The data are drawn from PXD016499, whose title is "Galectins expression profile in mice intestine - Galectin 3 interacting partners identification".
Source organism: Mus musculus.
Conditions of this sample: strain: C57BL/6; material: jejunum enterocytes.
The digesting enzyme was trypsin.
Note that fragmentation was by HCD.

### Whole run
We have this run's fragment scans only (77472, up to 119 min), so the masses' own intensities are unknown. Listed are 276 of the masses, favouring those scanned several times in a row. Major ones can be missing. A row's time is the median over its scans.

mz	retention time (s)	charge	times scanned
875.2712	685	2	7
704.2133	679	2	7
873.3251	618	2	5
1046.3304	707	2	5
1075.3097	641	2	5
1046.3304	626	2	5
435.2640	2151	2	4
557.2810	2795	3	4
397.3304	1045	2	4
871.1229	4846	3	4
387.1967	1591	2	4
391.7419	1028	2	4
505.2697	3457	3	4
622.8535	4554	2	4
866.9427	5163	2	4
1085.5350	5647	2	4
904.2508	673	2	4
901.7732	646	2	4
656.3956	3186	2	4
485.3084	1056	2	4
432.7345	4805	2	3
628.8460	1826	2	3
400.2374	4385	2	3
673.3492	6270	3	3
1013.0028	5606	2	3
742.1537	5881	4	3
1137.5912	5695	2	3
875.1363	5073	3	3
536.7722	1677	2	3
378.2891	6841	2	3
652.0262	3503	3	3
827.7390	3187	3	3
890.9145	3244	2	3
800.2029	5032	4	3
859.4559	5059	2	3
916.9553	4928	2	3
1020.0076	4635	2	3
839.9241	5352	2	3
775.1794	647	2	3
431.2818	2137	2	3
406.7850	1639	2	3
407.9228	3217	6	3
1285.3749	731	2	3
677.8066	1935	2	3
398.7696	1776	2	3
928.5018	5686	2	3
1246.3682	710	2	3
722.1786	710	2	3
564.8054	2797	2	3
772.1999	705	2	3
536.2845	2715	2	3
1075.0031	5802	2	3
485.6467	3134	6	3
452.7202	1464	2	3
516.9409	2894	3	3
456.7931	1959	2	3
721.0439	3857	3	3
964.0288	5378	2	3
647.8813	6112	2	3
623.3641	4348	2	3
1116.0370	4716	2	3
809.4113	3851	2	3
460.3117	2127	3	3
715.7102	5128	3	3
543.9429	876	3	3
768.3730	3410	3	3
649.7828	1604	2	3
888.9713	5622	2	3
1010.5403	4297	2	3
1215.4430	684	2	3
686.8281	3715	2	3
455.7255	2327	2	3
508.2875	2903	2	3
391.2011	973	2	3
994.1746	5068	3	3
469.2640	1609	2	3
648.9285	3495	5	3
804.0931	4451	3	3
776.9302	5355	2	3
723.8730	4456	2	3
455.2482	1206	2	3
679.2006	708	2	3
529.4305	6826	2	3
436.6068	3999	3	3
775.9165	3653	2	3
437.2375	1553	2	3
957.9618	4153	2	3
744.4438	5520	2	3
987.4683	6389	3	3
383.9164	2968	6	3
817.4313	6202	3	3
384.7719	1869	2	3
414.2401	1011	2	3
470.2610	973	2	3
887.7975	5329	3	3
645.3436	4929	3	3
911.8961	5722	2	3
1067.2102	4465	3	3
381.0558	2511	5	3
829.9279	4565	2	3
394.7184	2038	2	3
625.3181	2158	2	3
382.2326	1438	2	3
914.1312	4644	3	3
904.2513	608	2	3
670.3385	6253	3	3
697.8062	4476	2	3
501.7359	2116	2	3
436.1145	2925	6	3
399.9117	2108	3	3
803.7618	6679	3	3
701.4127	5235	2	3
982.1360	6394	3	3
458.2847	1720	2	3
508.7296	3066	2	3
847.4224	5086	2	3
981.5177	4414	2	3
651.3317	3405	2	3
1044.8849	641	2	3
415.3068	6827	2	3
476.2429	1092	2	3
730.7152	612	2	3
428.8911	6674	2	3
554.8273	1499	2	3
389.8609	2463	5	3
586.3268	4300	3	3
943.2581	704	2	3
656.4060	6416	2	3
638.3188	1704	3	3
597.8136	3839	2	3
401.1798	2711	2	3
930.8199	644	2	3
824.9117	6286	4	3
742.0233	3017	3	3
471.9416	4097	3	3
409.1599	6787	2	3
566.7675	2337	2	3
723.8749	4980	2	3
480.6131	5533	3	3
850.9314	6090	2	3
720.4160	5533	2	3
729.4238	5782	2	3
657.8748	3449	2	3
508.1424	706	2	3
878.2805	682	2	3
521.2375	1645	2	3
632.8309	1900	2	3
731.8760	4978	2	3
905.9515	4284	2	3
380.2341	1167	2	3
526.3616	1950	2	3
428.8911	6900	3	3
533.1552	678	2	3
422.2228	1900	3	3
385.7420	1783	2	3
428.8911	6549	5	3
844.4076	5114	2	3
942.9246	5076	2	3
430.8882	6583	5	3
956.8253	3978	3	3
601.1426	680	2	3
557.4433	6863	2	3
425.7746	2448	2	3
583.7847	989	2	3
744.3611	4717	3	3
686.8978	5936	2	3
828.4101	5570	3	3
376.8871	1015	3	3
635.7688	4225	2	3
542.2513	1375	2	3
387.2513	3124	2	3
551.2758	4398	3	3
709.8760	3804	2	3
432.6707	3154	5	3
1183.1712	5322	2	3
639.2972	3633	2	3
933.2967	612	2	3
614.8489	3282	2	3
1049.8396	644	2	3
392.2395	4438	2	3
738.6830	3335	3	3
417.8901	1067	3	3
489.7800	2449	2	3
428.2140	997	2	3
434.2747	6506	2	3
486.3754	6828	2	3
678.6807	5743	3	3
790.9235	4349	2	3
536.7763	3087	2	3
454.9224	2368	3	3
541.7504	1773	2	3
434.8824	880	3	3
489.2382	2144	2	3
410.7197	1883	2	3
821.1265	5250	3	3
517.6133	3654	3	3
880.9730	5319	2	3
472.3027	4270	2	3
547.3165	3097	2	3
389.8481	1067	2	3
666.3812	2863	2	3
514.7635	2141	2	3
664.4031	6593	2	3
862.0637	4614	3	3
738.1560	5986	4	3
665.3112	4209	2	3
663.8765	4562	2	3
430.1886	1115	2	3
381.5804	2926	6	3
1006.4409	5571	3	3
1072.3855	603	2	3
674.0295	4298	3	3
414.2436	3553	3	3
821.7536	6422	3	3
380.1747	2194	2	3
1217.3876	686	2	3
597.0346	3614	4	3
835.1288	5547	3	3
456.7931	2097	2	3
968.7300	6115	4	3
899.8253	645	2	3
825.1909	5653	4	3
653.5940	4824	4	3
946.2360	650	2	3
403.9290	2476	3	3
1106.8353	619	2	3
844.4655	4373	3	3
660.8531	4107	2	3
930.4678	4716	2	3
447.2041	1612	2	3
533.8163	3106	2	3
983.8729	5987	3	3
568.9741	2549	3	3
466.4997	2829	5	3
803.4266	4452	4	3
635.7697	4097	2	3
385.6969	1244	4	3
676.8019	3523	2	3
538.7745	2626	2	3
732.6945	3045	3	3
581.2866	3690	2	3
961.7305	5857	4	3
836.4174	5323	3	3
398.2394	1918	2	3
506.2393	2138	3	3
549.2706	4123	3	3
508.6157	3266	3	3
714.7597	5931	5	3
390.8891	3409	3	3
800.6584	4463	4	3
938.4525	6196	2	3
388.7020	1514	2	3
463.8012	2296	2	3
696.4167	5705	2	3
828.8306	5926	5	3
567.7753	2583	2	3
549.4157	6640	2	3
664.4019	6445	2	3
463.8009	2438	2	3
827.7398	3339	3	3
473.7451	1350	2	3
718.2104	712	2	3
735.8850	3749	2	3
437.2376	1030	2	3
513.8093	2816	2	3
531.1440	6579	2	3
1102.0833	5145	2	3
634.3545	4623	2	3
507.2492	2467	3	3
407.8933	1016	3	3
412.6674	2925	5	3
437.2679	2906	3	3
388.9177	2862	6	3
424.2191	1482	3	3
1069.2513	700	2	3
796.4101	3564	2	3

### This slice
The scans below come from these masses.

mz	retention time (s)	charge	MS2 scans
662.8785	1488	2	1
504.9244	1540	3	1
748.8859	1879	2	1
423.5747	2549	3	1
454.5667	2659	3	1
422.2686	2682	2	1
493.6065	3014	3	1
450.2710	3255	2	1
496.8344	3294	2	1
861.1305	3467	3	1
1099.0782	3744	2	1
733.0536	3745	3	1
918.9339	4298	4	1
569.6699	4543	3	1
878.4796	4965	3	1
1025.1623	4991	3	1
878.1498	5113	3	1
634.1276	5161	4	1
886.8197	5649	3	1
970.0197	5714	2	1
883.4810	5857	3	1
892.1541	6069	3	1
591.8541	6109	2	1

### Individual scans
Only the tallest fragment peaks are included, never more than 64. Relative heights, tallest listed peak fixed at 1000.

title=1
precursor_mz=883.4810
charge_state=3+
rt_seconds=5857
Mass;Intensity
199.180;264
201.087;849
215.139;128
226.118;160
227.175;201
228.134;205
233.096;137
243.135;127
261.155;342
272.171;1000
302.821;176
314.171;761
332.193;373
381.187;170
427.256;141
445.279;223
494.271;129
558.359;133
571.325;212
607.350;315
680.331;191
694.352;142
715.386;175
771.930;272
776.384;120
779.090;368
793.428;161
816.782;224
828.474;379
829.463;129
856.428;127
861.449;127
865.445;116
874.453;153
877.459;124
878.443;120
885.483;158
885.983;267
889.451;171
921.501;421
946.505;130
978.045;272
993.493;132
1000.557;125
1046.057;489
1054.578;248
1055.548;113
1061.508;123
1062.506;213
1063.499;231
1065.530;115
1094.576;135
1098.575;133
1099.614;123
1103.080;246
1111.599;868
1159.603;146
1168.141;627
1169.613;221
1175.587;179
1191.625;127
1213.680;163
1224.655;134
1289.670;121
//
Assigned peaks: {"1111.599": "y19 2+", "201.087": "b2", "314.171": "b3", "1168.141": "y20 2+", "1046.057": "b18 2+", "921.501": "y16 2+", "828.474": "y14 2+", "332.193": "y3", "779.090": "y20 3+", "261.155": "y2", "607.350": "y10 2+", "771.930": "y13 2+", "978.045": "y17 2+", "885.983": "y15 2+", "199.180": "internal-II-CO", "1054.578": "y18 2+", "1103.080": "y19-NH3 2+", "816.782": "y21 3+", "445.279": "y4", "228.134": "internal-IN", "227.175": "internal-II", "715.386": "y12 2+", "381.187": "internal-INH[Oxidation]", "1213.680": "y10", "1159.603": "y20-NH3 2+", "694.352": "b6", "427.256": "b4", "558.359": "y5", "993.493": "b9", "494.271": "internal-IINH[Oxidation]", "215.139": "internal-LT", "243.135": "internal-EI", "861.449": "b8-NH3"}
ID: AEIINH[Oxidation]LADLLTDQREEILLANK (confidence 90%)

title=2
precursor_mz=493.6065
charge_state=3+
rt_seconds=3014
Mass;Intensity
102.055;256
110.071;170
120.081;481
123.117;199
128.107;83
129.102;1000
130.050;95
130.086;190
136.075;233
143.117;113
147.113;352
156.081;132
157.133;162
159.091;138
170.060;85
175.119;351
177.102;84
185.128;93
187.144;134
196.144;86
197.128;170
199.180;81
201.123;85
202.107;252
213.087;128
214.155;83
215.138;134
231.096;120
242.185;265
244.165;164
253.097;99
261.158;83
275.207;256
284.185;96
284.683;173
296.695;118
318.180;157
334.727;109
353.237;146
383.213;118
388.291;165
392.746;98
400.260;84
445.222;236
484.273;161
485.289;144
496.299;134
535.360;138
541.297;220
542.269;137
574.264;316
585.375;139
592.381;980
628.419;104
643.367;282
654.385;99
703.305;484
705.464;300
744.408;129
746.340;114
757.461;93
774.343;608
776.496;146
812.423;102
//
Assigned peaks: {"129.102": "y1-H2O", "592.381": "y5", "774.343": "b7", "703.305": "b6", "120.081": "imm. F", "147.113": "y1", "574.264": "b5", "705.464": "y6", "102.055": "imm. E", "275.207": "y2", "445.222": "b4", "130.086": "y1-NH3", "388.291": "y3", "318.180": "internal-LGF", "776.496": "y7", "353.237": "y6 2+", "535.360": "y4", "296.695": "y5 2+"}
ID: KGC[Carbamidomethyl]VEEALGFLKK (confidence 99%)

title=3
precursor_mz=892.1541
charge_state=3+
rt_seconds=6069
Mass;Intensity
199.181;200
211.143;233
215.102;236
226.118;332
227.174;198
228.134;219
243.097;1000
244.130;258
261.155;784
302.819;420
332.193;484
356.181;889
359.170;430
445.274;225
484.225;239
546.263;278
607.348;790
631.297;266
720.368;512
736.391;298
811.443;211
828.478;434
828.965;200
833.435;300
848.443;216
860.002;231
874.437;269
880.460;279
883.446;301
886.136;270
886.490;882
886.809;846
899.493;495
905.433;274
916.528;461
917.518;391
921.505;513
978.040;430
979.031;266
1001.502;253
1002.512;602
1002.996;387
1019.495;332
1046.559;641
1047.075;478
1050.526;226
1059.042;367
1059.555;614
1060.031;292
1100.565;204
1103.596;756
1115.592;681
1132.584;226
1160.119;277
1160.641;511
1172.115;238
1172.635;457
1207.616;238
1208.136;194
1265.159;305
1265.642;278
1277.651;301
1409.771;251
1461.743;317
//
Compared with scan 1, the neutral mass is about 26.02 Da heavier. The peaks in common include that scan's y2, y3, y4, y10 2+, y14 2+, y16 2+ and y17 2+. Moved by the same mass: scan 1's b6 to 720.368.
Assigned peaks: {"243.097": "b2", "356.181": "b3", "886.490": "prec-NH3 3+", "607.348": "y10 2+", "261.155": "y2", "1103.596": "y19 2+", "1115.592": "b19 2+", "1046.559": "y18 2+", "1002.512": "b17 2+", "921.505": "y16 2+", "720.368": "b6", "332.193": "y3", "828.478": "y14 2+", "978.040": "y17 2+", "1059.042": "b18 2+", "1461.743": "b13", "833.435": "b7", "1160.119": "y20 2+", "886.136": "prec-H2O 3+", "244.130": "y2-NH3", "1001.502": "b9-H2O", "1172.115": "b20 2+", "215.102": "a2", "1050.526": "b18-NH3 2+", "1132.584": "b10", "445.274": "y4", "228.134": "internal-IN", "199.181": "internal-II-CO", "227.174": "internal-II"}
ID: [Acetyl]-AEIINHLADLLTDQREEILLANK (confidence 80%)

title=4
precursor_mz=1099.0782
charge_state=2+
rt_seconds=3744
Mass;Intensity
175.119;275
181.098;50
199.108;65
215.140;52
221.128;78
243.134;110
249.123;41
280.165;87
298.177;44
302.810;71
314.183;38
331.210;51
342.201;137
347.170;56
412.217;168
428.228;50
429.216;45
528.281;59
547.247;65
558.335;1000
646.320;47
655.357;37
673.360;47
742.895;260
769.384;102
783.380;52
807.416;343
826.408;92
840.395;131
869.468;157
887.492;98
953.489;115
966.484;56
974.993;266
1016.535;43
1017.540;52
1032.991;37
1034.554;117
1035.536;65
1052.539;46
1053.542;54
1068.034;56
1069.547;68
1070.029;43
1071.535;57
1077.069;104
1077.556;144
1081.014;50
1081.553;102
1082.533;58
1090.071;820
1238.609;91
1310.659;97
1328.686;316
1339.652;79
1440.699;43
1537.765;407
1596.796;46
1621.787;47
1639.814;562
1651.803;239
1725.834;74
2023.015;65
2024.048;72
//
Assigned peaks: {"558.335": "y5", "1090.071": "prec-H2O 2+", "1639.814": "b14", "807.416": "y14 2+", "1328.686": "y12", "175.119": "y1", "742.895": "y13 2+", "869.468": "b7", "342.201": "b3", "1034.554": "y18 2+", "953.489": "b17-H2O 2+", "243.134": "b2", "887.492": "y8", "1310.659": "b11", "1725.834": "y15-NH3", "1035.536": "b9-H2O", "2023.015": "b18", "215.140": "a2", "1017.540": "y9 13C", "331.210": "y3", "428.228": "y4-NH3", "673.360": "y6", "1621.787": "b14-H2O", "1596.796": "y14-NH3", "1016.535": "y9", "314.183": "y3-NH3", "655.357": "y6-H2O"}
ID: EIVIEERPSQELTDLNGVR (confidence 99%)

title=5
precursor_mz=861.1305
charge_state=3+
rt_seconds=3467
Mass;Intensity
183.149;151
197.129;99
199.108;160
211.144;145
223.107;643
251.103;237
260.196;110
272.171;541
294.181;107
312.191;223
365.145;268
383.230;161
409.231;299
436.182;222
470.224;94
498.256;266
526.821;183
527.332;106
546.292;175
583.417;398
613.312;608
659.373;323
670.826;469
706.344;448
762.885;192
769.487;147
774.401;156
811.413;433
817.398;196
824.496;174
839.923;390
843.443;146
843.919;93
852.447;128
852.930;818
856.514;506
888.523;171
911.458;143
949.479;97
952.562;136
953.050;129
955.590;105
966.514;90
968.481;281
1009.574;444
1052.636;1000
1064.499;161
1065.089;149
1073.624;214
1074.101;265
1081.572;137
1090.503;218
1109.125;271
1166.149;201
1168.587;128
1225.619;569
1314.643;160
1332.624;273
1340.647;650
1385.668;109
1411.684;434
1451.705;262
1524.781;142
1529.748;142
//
Assigned peaks: {"1052.636": "y10", "223.107": "a2", "856.514": "y8", "1009.574": "y18 2+", "583.417": "y5", "1109.125": "y20 2+", "365.145": "b3", "251.103": "b2", "312.191": "internal-PLT", "436.182": "b4", "1090.503": "b9", "1166.149": "y21 2+", "526.821": "y10 2+", "824.496": "y15 2+", "888.523": "y16 2+", "1065.089": "y19-NH3 2+", "769.487": "y7", "1529.748": "b13", "952.562": "y17 2+", "260.196": "y2", "294.181": "internal-PLT-H2O", "955.590": "y9", "470.224": "internal-PVSGE"}
ID: SYNAQNQQRPLTQPVSGEPLLLK (confidence 99%)

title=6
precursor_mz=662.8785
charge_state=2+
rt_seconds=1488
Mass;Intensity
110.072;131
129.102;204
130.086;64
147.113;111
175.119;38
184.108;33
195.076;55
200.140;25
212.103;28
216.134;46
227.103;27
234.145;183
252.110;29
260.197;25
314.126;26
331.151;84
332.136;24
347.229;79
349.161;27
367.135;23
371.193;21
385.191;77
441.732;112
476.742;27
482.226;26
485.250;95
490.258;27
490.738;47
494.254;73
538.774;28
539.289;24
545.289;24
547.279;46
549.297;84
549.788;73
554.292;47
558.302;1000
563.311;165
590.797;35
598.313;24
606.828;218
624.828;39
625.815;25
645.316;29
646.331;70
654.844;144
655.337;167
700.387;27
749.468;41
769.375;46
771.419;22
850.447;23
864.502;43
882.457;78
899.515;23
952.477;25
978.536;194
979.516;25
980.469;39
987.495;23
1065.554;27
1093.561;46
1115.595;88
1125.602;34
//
Assigned peaks: {"129.102": "y1-H2O", "563.311": "y10 2+", "147.113": "y1", "130.086": "y1-NH3", "1125.602": "y10", "1065.554": "b10", "700.387": "y6", "200.140": "b2", "260.197": "y2", "899.515": "y8", "771.419": "y7"}
ID: AKPEKAPDVELK (confidence 90%)
Apparently also in the isolation window: NPHNDRFVLSK, 2+, precursor 663.85. Ions: b2 212.103, y2 234.145, y3 347.229, b3 349.161, y6 749.468, y8 978.536, b8 980.469, y9 1115.595

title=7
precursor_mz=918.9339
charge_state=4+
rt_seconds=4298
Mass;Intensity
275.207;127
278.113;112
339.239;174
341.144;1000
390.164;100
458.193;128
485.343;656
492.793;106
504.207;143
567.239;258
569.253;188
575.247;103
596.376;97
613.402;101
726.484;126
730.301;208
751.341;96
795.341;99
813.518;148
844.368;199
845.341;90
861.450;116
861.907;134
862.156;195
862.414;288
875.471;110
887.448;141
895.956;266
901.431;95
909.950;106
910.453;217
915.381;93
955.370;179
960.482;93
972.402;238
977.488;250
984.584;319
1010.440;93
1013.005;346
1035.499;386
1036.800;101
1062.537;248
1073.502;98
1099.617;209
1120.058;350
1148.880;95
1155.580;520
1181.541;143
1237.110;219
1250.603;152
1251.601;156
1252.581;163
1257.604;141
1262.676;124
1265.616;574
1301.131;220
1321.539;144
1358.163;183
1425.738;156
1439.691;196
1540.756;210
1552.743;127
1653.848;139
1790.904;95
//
Assigned peaks: {"341.144": "internal-PEN", "485.343": "y4", "1265.616": "y22 2+", "1155.580": "y20 2+", "1035.499": "y27 3+", "1120.058": "y19 2+", "1013.005": "y17 2+", "984.584": "y9", "862.414": "y30 4+ 13C2", "895.956": "y15 2+", "567.239": "internal-PENPE", "977.488": "y16 2+", "1062.537": "y18 2+", "1301.131": "y23 2+", "1237.110": "y21 2+", "1540.756": "y13", "1099.617": "y10", "730.301": "internal-PENPEY", "1439.691": "y25 2+", "862.156": "y30 4+ 13C", "569.253": "b5", "1358.163": "y24 2+", "339.239": "internal-PLK", "1425.738": "y12", "813.518": "y7", "504.207": "internal-NPEY", "887.448": "y15-NH3 2+", "1653.848": "y14", "861.907": "y30 4+", "275.207": "y2", "1552.743": "y27 2+", "726.484": "y6", "1262.676": "y11", "278.113": "internal-YN", "492.793": "y9 2+", "575.247": "internal-PEYNA", "613.402": "y5", "390.164": "internal-PEY", "795.341": "b7", "1073.502": "y28 3+", "596.376": "y5-NH3", "1148.880": "y30 3+", "1790.904": "y15", "1010.440": "b18 2+"}
ID: VEPENPEYNAGYADVAYHLDYYDGNSLQPLKK (confidence 99%)

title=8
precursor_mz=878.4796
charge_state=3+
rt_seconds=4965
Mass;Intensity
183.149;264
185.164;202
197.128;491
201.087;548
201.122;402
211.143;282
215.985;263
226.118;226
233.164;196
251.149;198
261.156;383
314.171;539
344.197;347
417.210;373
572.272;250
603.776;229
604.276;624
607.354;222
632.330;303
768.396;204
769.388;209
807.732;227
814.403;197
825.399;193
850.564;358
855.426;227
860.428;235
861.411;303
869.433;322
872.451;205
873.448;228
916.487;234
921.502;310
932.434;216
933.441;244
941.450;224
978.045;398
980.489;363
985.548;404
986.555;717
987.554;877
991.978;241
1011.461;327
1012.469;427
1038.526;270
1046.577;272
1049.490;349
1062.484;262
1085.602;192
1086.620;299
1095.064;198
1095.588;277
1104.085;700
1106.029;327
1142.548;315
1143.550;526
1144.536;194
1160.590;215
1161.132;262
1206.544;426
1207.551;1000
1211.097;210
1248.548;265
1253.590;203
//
Compared with scan 1, this peptide measures about 15.00 Da lighter. Recurring here: scan 1's b2, b3, y2, y10 2+, y16 2+ and y17 2+. Shifted by that mass, divided by the ion's charge: scan 1's y19 2+ to 1104.085.
Assigned peaks: {"1104.085": "y19 2+", "201.087": "b2", "314.171": "b3", "978.045": "y17 2+", "261.156": "y2", "921.502": "y16 2+", "1046.577": "y18 2+", "1038.526": "b18 2+", "607.354": "y10 2+", "1095.064": "b19 2+"}
ID: AEIIN[Deamidated]HLADLLTDQREEILLANK (confidence 90%)

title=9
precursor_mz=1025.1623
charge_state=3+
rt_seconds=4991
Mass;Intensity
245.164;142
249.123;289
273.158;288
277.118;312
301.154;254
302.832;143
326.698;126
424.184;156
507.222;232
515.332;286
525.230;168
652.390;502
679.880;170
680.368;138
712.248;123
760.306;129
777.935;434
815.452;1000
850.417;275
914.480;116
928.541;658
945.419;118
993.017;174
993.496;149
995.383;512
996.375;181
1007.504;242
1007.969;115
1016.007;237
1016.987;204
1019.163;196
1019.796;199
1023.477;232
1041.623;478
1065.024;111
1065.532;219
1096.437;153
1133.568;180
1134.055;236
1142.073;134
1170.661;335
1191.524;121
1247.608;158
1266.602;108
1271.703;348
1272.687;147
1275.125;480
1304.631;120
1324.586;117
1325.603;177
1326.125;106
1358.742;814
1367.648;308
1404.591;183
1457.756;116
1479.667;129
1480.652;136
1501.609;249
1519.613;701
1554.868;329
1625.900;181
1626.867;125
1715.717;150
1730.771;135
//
Assigned peaks: {"815.452": "y6", "1358.742": "y11", "1519.613": "b12", "928.541": "y7", "652.390": "y5", "1275.125": "y21 2+", "1041.623": "y8", "777.935": "y13 2+", "1271.703": "y10", "1170.661": "y9", "1554.868": "y13", "277.118": "b2", "249.123": "a2", "515.332": "y4", "1501.609": "b12-H2O", "1007.504": "y17 2+", "507.222": "b4-H2O", "1065.532": "y18 2+ 13C", "1019.163": "prec-H2O 3+", "1404.591": "b11", "1133.568": "y19 2+", "679.880": "y11 2+", "525.230": "b4", "424.184": "b3", "1715.717": "b14", "760.306": "b12 2+", "326.698": "y5 2+", "945.419": "b7", "1065.024": "y18 2+", "1266.602": "y21-NH3 2+"}
ID: EFFTPWHDSQEDPVSTELIYHQVLR (confidence 99%)

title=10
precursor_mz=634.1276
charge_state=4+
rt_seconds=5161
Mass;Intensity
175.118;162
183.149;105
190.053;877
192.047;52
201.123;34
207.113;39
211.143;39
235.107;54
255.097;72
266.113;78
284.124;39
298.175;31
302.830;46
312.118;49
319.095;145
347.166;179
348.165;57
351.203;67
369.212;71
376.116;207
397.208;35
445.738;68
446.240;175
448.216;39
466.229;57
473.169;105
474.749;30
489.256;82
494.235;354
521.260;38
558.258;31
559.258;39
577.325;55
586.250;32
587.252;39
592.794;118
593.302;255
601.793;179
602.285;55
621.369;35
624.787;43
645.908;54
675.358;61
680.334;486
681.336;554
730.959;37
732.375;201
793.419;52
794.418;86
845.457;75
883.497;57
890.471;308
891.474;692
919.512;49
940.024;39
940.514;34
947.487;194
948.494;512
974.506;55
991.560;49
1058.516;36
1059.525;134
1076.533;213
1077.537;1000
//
Assigned peaks: {"732.375": "y6", "175.118": "y1", "489.256": "y3", "845.457": "y7", "675.358": "y5", "974.506": "y8", "645.908": "b13 2+", "211.143": "b2-NH3", "730.959": "b15 2+"}
ID: KVPEKLVVIGAGVIGVELGSVWQR (confidence 90%)

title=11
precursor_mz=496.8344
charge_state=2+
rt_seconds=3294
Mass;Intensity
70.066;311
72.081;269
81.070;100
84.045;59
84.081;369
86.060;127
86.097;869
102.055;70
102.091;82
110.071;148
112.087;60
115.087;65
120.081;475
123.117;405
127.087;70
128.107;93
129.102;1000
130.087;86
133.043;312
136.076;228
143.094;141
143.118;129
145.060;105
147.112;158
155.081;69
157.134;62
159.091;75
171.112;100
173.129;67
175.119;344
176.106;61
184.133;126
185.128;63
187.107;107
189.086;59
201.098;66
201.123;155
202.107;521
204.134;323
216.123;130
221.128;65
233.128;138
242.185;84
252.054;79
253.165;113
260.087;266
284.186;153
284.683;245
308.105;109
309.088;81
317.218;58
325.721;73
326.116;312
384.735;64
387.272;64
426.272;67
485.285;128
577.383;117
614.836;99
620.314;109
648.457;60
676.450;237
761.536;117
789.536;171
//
Assigned peaks: none
ID: not identified

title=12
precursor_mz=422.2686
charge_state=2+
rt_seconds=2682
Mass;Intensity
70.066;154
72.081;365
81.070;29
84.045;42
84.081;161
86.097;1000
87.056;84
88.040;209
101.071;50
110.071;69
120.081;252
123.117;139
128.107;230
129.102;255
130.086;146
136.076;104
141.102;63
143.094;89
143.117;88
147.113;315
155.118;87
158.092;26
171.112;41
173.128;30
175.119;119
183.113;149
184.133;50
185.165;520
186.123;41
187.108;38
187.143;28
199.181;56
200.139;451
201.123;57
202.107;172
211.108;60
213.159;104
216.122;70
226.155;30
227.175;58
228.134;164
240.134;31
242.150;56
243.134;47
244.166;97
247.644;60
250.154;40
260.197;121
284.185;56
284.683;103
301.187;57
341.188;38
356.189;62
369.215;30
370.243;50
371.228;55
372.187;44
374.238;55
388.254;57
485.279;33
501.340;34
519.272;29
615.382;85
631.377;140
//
Assigned peaks: {"86.097": "imm. L/I", "185.165": "a2", "72.081": "imm. V", "147.113": "y1", "129.102": "y1-H2O", "84.081": "imm. K-NH3", "130.086": "y1-NH3", "631.377": "y6", "260.197": "y2", "213.159": "b2", "244.166": "y4 2+", "87.056": "imm. N", "371.228": "internal-LGSI", "374.238": "y3", "372.187": "internal-GSIN"}
ID: VLGSINIK (confidence 65%)

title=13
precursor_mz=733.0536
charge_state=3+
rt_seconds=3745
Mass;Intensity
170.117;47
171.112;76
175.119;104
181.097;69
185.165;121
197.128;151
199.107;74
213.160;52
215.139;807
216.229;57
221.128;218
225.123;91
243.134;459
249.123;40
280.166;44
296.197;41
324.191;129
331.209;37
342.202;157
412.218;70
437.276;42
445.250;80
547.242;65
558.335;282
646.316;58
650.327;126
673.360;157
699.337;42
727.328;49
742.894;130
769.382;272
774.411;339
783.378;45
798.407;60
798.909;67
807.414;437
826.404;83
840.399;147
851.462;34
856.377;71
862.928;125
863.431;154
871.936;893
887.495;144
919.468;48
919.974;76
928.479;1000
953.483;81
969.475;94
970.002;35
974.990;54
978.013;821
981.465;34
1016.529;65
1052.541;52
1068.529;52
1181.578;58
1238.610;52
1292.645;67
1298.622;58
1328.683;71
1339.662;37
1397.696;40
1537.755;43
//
Same neutral mass as scan 4, at another charge and at about the same time. The peaks in common include that scan's y3, y5, y6, y8, y9, y12, y13 2+ and y14 2+.
Assigned peaks: {"928.479": "y16 2+", "871.936": "y15 2+", "978.013": "y17 2+", "215.139": "a2", "243.134": "b2", "807.414": "y14 2+", "774.411": "y7", "558.335": "y5", "342.202": "b3", "673.360": "y6", "863.431": "y15-H2O 2+ 13C", "887.495": "y8", "742.894": "y13 2+", "324.191": "b3-H2O", "862.928": "y15-H2O 2+", "185.165": "internal-IV-CO", "175.119": "y1", "225.123": "b2-H2O", "953.483": "b17-H2O 2+", "445.250": "y4", "919.974": "y16-NH3 2+", "1328.683": "y12", "1292.645": "b11-H2O", "798.909": "y14-NH3 2+", "1016.529": "y9", "798.407": "y14-H2O 2+", "213.160": "internal-IV", "919.468": "y16-H2O 2+", "437.276": "b4-H2O", "331.209": "y3", "851.462": "b7-H2O"}
ID: EIVIEERPSQELTDLNGVR (confidence 99%)
Apparently also in the isolation window: TFPTVNPTTGEVIGHVAEGDR, 3+, precursor 733.03. Ions: b2 249.123, y6 646.316, y7 783.378, y8 840.399, y10 1052.541, y12 1238.610, y13 1339.662, y15 1537.755

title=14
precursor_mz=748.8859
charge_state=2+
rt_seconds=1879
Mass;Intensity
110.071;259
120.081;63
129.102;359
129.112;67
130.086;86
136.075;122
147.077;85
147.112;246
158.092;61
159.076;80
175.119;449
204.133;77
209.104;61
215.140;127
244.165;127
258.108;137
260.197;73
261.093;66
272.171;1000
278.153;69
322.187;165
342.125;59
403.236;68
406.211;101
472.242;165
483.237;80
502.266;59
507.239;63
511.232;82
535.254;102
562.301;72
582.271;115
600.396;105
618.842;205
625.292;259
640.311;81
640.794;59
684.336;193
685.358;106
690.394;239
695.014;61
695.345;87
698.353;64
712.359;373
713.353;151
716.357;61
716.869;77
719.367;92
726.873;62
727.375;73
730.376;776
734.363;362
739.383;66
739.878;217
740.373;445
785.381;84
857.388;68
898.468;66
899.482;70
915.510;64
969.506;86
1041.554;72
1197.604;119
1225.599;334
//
Assigned peaks: {"272.171": "y2", "175.119": "y1", "740.373": "prec-NH3 2+", "1225.599": "b11", "110.071": "imm. H", "739.878": "prec-H2O 2+", "618.842": "y11 2+", "322.187": "internal-LHA", "1197.604": "a11", "582.271": "b5", "969.506": "y9-NH3", "785.381": "y7-NH3", "511.232": "b4", "483.237": "a4", "562.301": "y10 2+", "129.112": "imm. R", "898.468": "y8-NH3", "698.353": "y6-NH3", "158.092": "y1-NH3"}
ID: MELHALSTGREPR (confidence 99%)

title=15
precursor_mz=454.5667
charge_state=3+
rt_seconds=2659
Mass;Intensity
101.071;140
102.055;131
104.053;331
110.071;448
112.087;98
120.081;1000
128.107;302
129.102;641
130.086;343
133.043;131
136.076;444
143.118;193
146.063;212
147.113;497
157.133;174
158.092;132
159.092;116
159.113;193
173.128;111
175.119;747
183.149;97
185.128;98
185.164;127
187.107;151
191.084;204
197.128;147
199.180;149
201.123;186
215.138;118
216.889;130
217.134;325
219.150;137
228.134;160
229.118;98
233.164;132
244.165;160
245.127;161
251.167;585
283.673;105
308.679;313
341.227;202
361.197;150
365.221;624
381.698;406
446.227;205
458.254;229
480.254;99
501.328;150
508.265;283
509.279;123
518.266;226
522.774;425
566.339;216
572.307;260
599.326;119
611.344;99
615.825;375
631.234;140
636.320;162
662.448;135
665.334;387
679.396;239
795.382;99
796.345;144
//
Assigned peaks: {"120.081": "imm. F", "175.119": "y1", "508.265": "y3", "566.339": "b5", "341.227": "b3", "636.320": "y4", "361.197": "y2", "796.345": "y5", "101.071": "imm. Q", "158.092": "y1-NH3", "133.043": "imm. C(cam)", "159.092": "imm. W", "283.673": "b5 2+", "112.087": "imm. R-NH3"}
ID: LRAPQC[Carbamidomethyl]QFWR (confidence 99%)

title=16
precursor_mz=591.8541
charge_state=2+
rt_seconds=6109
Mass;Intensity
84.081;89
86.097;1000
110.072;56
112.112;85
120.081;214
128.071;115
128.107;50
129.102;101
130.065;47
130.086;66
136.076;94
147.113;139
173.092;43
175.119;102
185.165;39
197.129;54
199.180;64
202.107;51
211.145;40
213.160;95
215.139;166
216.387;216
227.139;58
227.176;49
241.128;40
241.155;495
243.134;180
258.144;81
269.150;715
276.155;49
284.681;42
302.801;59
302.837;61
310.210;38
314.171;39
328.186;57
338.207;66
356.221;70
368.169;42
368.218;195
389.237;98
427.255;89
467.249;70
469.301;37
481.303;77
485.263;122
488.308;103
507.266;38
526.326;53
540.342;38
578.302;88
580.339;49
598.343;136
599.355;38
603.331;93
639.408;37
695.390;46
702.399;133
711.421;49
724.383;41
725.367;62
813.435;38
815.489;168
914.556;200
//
Assigned peaks: {"86.097": "imm. L/I", "269.150": "b2", "241.155": "a2", "914.556": "y8", "368.218": "b3", "243.134": "internal-LE", "815.489": "y7", "215.139": "internal-LE-CO", "147.113": "y1", "702.399": "y6", "488.308": "y4", "129.102": "y1-H2O", "389.237": "y3", "213.160": "internal-VL", "603.331": "y5", "427.255": "internal-VLVD", "84.081": "imm. K-NH3", "112.112": "a1", "258.144": "y2-H2O", "481.303": "b4", "130.086": "y1-NH3", "328.186": "internal-LVD", "276.155": "y2", "695.390": "b6", "314.171": "internal-VDV", "185.165": "internal-VL-CO"}
ID: [Delta:H(2)C(2)]-IEVLVDVLEK (confidence 85%)

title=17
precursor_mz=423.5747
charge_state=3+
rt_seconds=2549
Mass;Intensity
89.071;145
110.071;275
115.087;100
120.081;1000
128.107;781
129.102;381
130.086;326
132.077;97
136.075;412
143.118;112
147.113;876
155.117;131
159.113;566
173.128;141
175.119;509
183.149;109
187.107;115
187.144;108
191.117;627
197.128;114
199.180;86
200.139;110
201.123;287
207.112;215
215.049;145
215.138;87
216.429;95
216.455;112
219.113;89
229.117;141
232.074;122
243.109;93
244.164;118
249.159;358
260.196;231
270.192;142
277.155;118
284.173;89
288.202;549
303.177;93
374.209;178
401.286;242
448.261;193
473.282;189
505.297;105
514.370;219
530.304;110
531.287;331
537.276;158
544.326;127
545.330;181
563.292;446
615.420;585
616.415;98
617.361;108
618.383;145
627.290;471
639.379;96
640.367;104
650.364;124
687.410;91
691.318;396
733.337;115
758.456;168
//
Assigned peaks: {"175.119": "y1", "136.075": "imm. Y", "110.071": "imm. H", "448.261": "y8 2+", "473.282": "y4", "374.209": "b3", "758.456": "y7", "183.149": "a2", "303.177": "y2", "687.410": "y6"}
ID: LPYHATLGIQR (confidence 90%)

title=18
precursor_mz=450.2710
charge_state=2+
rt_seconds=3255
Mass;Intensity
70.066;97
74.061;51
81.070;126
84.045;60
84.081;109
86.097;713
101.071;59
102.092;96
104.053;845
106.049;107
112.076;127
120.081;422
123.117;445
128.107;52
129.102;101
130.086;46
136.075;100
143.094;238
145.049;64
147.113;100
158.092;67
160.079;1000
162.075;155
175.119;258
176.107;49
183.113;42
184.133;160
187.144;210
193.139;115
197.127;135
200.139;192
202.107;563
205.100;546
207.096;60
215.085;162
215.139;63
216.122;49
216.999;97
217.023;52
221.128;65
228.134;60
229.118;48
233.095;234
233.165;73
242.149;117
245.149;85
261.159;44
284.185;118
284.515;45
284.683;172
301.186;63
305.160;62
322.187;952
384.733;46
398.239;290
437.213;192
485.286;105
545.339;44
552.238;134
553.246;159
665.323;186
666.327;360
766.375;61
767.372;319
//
Assigned peaks: {"86.097": "imm. L/I", "120.081": "imm. F", "398.239": "y4", "242.149": "b3", "84.081": "imm. K-NH3", "129.102": "y1-H2O", "147.113": "y1", "70.066": "imm. P", "301.186": "y3", "101.071": "a2", "130.086": "y1-NH3"}
ID: GALFLPPGK (confidence 95%)

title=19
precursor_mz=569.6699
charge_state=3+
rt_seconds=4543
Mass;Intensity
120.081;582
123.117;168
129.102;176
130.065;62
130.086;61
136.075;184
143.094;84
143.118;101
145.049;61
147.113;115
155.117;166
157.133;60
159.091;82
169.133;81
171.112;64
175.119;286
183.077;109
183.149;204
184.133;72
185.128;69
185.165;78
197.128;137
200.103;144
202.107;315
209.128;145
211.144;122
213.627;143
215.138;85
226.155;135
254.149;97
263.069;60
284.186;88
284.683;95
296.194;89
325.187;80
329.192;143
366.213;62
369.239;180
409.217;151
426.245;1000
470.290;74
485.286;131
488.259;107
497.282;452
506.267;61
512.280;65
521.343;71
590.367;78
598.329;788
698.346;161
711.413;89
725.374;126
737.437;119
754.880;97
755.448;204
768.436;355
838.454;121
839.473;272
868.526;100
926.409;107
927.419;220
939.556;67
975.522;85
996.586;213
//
Assigned peaks: {"426.245": "y4", "598.329": "y6", "120.081": "imm. F", "497.282": "y5", "768.436": "y8", "175.119": "y1", "839.473": "y9", "996.586": "b10", "755.448": "b7", "409.217": "y4-NH3", "209.128": "b2-NH3", "329.192": "y3", "213.627": "y4 2+", "197.128": "internal-PV", "226.155": "b2", "737.437": "b7-H2O", "143.118": "internal-GI-CO", "868.526": "b8", "296.194": "internal-PVV", "711.413": "y7", "215.138": "internal-IT", "169.133": "internal-PV-CO", "590.367": "b6-H2O", "470.290": "b9 2+", "521.343": "b5", "185.128": "internal-IA", "939.556": "b9", "171.112": "internal-GI", "157.133": "internal-IA-CO"}
ID: [Delta:H(2)C(2)]-AKPVVSFIAGITAPPGR (confidence 80%)

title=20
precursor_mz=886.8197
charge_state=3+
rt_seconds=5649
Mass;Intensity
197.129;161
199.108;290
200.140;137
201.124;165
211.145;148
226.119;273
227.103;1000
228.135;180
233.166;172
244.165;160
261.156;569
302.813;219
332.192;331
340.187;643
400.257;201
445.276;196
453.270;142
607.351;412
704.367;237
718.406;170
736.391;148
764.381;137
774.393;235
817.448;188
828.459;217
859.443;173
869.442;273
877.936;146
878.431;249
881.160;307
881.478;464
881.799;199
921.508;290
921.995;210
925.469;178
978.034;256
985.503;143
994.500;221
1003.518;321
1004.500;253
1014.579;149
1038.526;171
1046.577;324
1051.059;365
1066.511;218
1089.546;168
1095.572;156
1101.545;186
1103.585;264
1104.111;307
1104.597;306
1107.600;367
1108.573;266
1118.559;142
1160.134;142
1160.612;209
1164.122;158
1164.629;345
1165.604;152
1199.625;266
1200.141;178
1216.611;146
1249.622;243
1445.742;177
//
Compared with scan 1, this peptide measures about 10.02 Da heavier. The peaks in common include scan 1's y2, y3, y4, y10 2+, y14 2+, y16 2+ and y17 2+. Moved by the same mass, divided by the ion's charge: that scan's b6 to 704.367, b9 to 1003.518, b18 2+ to 1051.059.
Assigned peaks: {"227.103": "b2", "340.187": "b3", "261.156": "y2", "607.351": "y10 2+", "1107.600": "b19 2+", "1051.059": "b18 2+", "1164.629": "b20 2+ 13C", "332.192": "y3", "1046.577": "y18 2+", "1003.518": "b9", "881.160": "prec-NH3 3+", "199.108": "a2", "921.508": "y16 2+", "1103.585": "y19 2+", "978.034": "y17 2+", "704.367": "b6", "994.500": "b17 2+", "828.459": "y14 2+", "445.276": "y4", "817.448": "b7", "228.135": "internal-IN", "1445.742": "b13", "1164.122": "b20 2+", "985.503": "b9-H2O", "453.270": "b4", "1160.134": "y20 2+", "200.140": "internal-IN-CO"}
ID: [Delta:H(2)C(2)]-AEIINHLADLLTDQREEILLANK (confidence 85%)

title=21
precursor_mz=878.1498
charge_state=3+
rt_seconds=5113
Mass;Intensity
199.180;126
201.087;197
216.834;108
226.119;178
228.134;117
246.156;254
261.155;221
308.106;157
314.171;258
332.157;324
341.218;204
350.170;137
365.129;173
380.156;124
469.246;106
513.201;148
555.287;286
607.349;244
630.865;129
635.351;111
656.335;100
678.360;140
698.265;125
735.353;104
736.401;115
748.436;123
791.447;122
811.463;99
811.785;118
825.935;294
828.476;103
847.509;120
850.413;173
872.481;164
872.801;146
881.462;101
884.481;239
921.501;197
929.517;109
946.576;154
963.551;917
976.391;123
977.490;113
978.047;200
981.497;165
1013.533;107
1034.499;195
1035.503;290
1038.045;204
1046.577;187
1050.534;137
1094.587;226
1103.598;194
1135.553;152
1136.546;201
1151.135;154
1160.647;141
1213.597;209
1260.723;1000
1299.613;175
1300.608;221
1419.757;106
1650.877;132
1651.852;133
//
Relative to scan 8, the neutral mass is about 0.99 Da lighter. The peaks in common include scan 8's b2, b3, y2, y10 2+, y16 2+, y17 2+ and y18 2+. Moved by the same mass, divided by the ion's charge: scan 8's b18 2+ to 1038.045, b19 2+ to 1094.587, y19 2+ to 1103.598.
Assigned peaks: {"314.171": "b3", "607.349": "y10 2+", "1094.587": "b19 2+", "261.155": "y2", "1038.045": "b18 2+", "341.218": "internal-IIN", "978.047": "y17 2+", "921.501": "y16 2+", "201.087": "b2", "1103.598": "y19 2+", "1046.577": "y18 2+", "981.497": "b17 2+", "872.481": "prec-NH3 3+", "1151.135": "b20 2+", "678.360": "b6", "791.447": "b7", "977.490": "b9", "929.517": "y8", "1419.757": "b13", "828.476": "y14 2+"}
ID: AEIINHLADLLTDQREEILLANK (confidence 99%)
Apparently also in the isolation window: IYSHDGTDSPPDANDVVVILNNFK, 3+, precursor 877.43. Ions: y5 635.351, y6 748.436, y7 847.509, y8 946.576

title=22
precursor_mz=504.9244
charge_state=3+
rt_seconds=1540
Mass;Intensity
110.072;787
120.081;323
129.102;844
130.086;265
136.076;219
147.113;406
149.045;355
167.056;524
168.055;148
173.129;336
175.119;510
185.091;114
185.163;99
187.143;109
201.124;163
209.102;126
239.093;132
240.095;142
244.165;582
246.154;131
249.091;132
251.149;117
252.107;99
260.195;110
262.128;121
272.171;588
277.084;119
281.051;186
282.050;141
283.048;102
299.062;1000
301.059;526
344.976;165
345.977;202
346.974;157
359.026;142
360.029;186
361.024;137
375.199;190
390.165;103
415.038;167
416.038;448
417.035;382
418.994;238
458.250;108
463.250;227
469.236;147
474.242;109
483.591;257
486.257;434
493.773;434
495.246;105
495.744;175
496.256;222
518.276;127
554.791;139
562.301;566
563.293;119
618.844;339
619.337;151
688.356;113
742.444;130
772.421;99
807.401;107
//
Against scan 14, this peptide measures about 15.99 Da heavier. Shared peaks include that scan's y1, y2, y10 2+ and y11 2+.
Assigned peaks: {"110.072": "imm. H", "272.171": "y2", "562.301": "y10 2+", "175.119": "y1", "493.773": "y9 2+", "618.844": "y11 2+", "483.591": "prec-CH4SO 3+", "249.091": "a2", "277.084": "b2", "458.250": "y8 2+", "390.165": "b3"}
ID: M[Oxidation]ELHALSTGREPR (confidence 99%)

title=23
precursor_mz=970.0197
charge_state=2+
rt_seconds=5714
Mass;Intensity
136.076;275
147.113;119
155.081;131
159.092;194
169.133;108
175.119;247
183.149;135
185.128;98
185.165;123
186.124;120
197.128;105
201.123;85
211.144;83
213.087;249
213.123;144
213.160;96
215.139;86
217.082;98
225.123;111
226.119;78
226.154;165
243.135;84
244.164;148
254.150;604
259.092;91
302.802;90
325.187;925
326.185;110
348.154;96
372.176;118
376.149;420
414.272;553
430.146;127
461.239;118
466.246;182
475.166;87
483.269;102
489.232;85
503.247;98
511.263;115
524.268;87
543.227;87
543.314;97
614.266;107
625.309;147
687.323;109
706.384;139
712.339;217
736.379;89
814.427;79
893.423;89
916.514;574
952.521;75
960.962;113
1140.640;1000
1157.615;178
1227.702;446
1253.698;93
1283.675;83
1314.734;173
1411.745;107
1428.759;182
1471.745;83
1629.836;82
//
Assigned peaks: {"325.187": "b3", "254.150": "b2", "916.514": "y8", "414.272": "y4", "1227.702": "y11", "136.076": "imm. Y", "712.339": "b6", "159.092": "imm. W", "1428.759": "y13", "1314.734": "y12", "226.154": "a2", "625.309": "b5", "706.384": "y6", "183.149": "internal-LP-CO", "155.081": "internal-PG", "147.113": "y1", "511.263": "b4", "1411.745": "y13-NH3", "197.128": "internal-TL-H2O", "483.269": "a4", "503.247": "internal-PIYE", "543.314": "y5", "893.423": "b8-NH3", "215.139": "internal-TL", "211.144": "internal-LP"}
ID: [Delta:H(2)C(2)]-INAWNSPTLPIYEPGLK (confidence 90%)

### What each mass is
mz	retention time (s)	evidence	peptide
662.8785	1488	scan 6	AKPEKAPDVELK
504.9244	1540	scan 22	M[Oxidation]ELHALSTGREPR
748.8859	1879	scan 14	MELHALSTGREPR
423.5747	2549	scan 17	LPYHATLGIQR
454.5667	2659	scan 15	LRAPQC[Carbamidomethyl]QFWR
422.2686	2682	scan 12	VLGSINIK (uncertain)
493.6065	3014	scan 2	KGC[Carbamidomethyl]VEEALGFLKK
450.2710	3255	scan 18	GALFLPPGK
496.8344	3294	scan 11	unknown
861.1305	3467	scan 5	SYNAQNQQRPLTQPVSGEPLLLK
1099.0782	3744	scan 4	EIVIEERPSQELTDLNGVR
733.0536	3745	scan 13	EIVIEERPSQELTDLNGVR
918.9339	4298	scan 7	VEPENPEYNAGYADVAYHLDYYDGNSLQPLKK
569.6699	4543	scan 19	[Delta:H(2)C(2)]-AKPVVSFIAGITAPPGR (uncertain)
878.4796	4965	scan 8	AEIIN[Deamidated]HLADLLTDQREEILLANK
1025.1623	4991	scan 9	EFFTPWHDSQEDPVSTELIYHQVLR
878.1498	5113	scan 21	AEIINHLADLLTDQREEILLANK
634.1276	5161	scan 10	KVPEKLVVIGAGVIGVELGSVWQR
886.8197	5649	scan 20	[Delta:H(2)C(2)]-AEIINHLADLLTDQREEILLANK
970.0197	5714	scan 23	[Delta:H(2)C(2)]-INAWNSPTLPIYEPGLK
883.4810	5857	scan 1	AEIINH[Oxidation]LADLLTDQREEILLANK
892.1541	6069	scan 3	[Acetyl]-AEIINHLADLLTDQREEILLANK (uncertain)
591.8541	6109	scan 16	[Delta:H(2)C(2)]-IEVLVDVLEK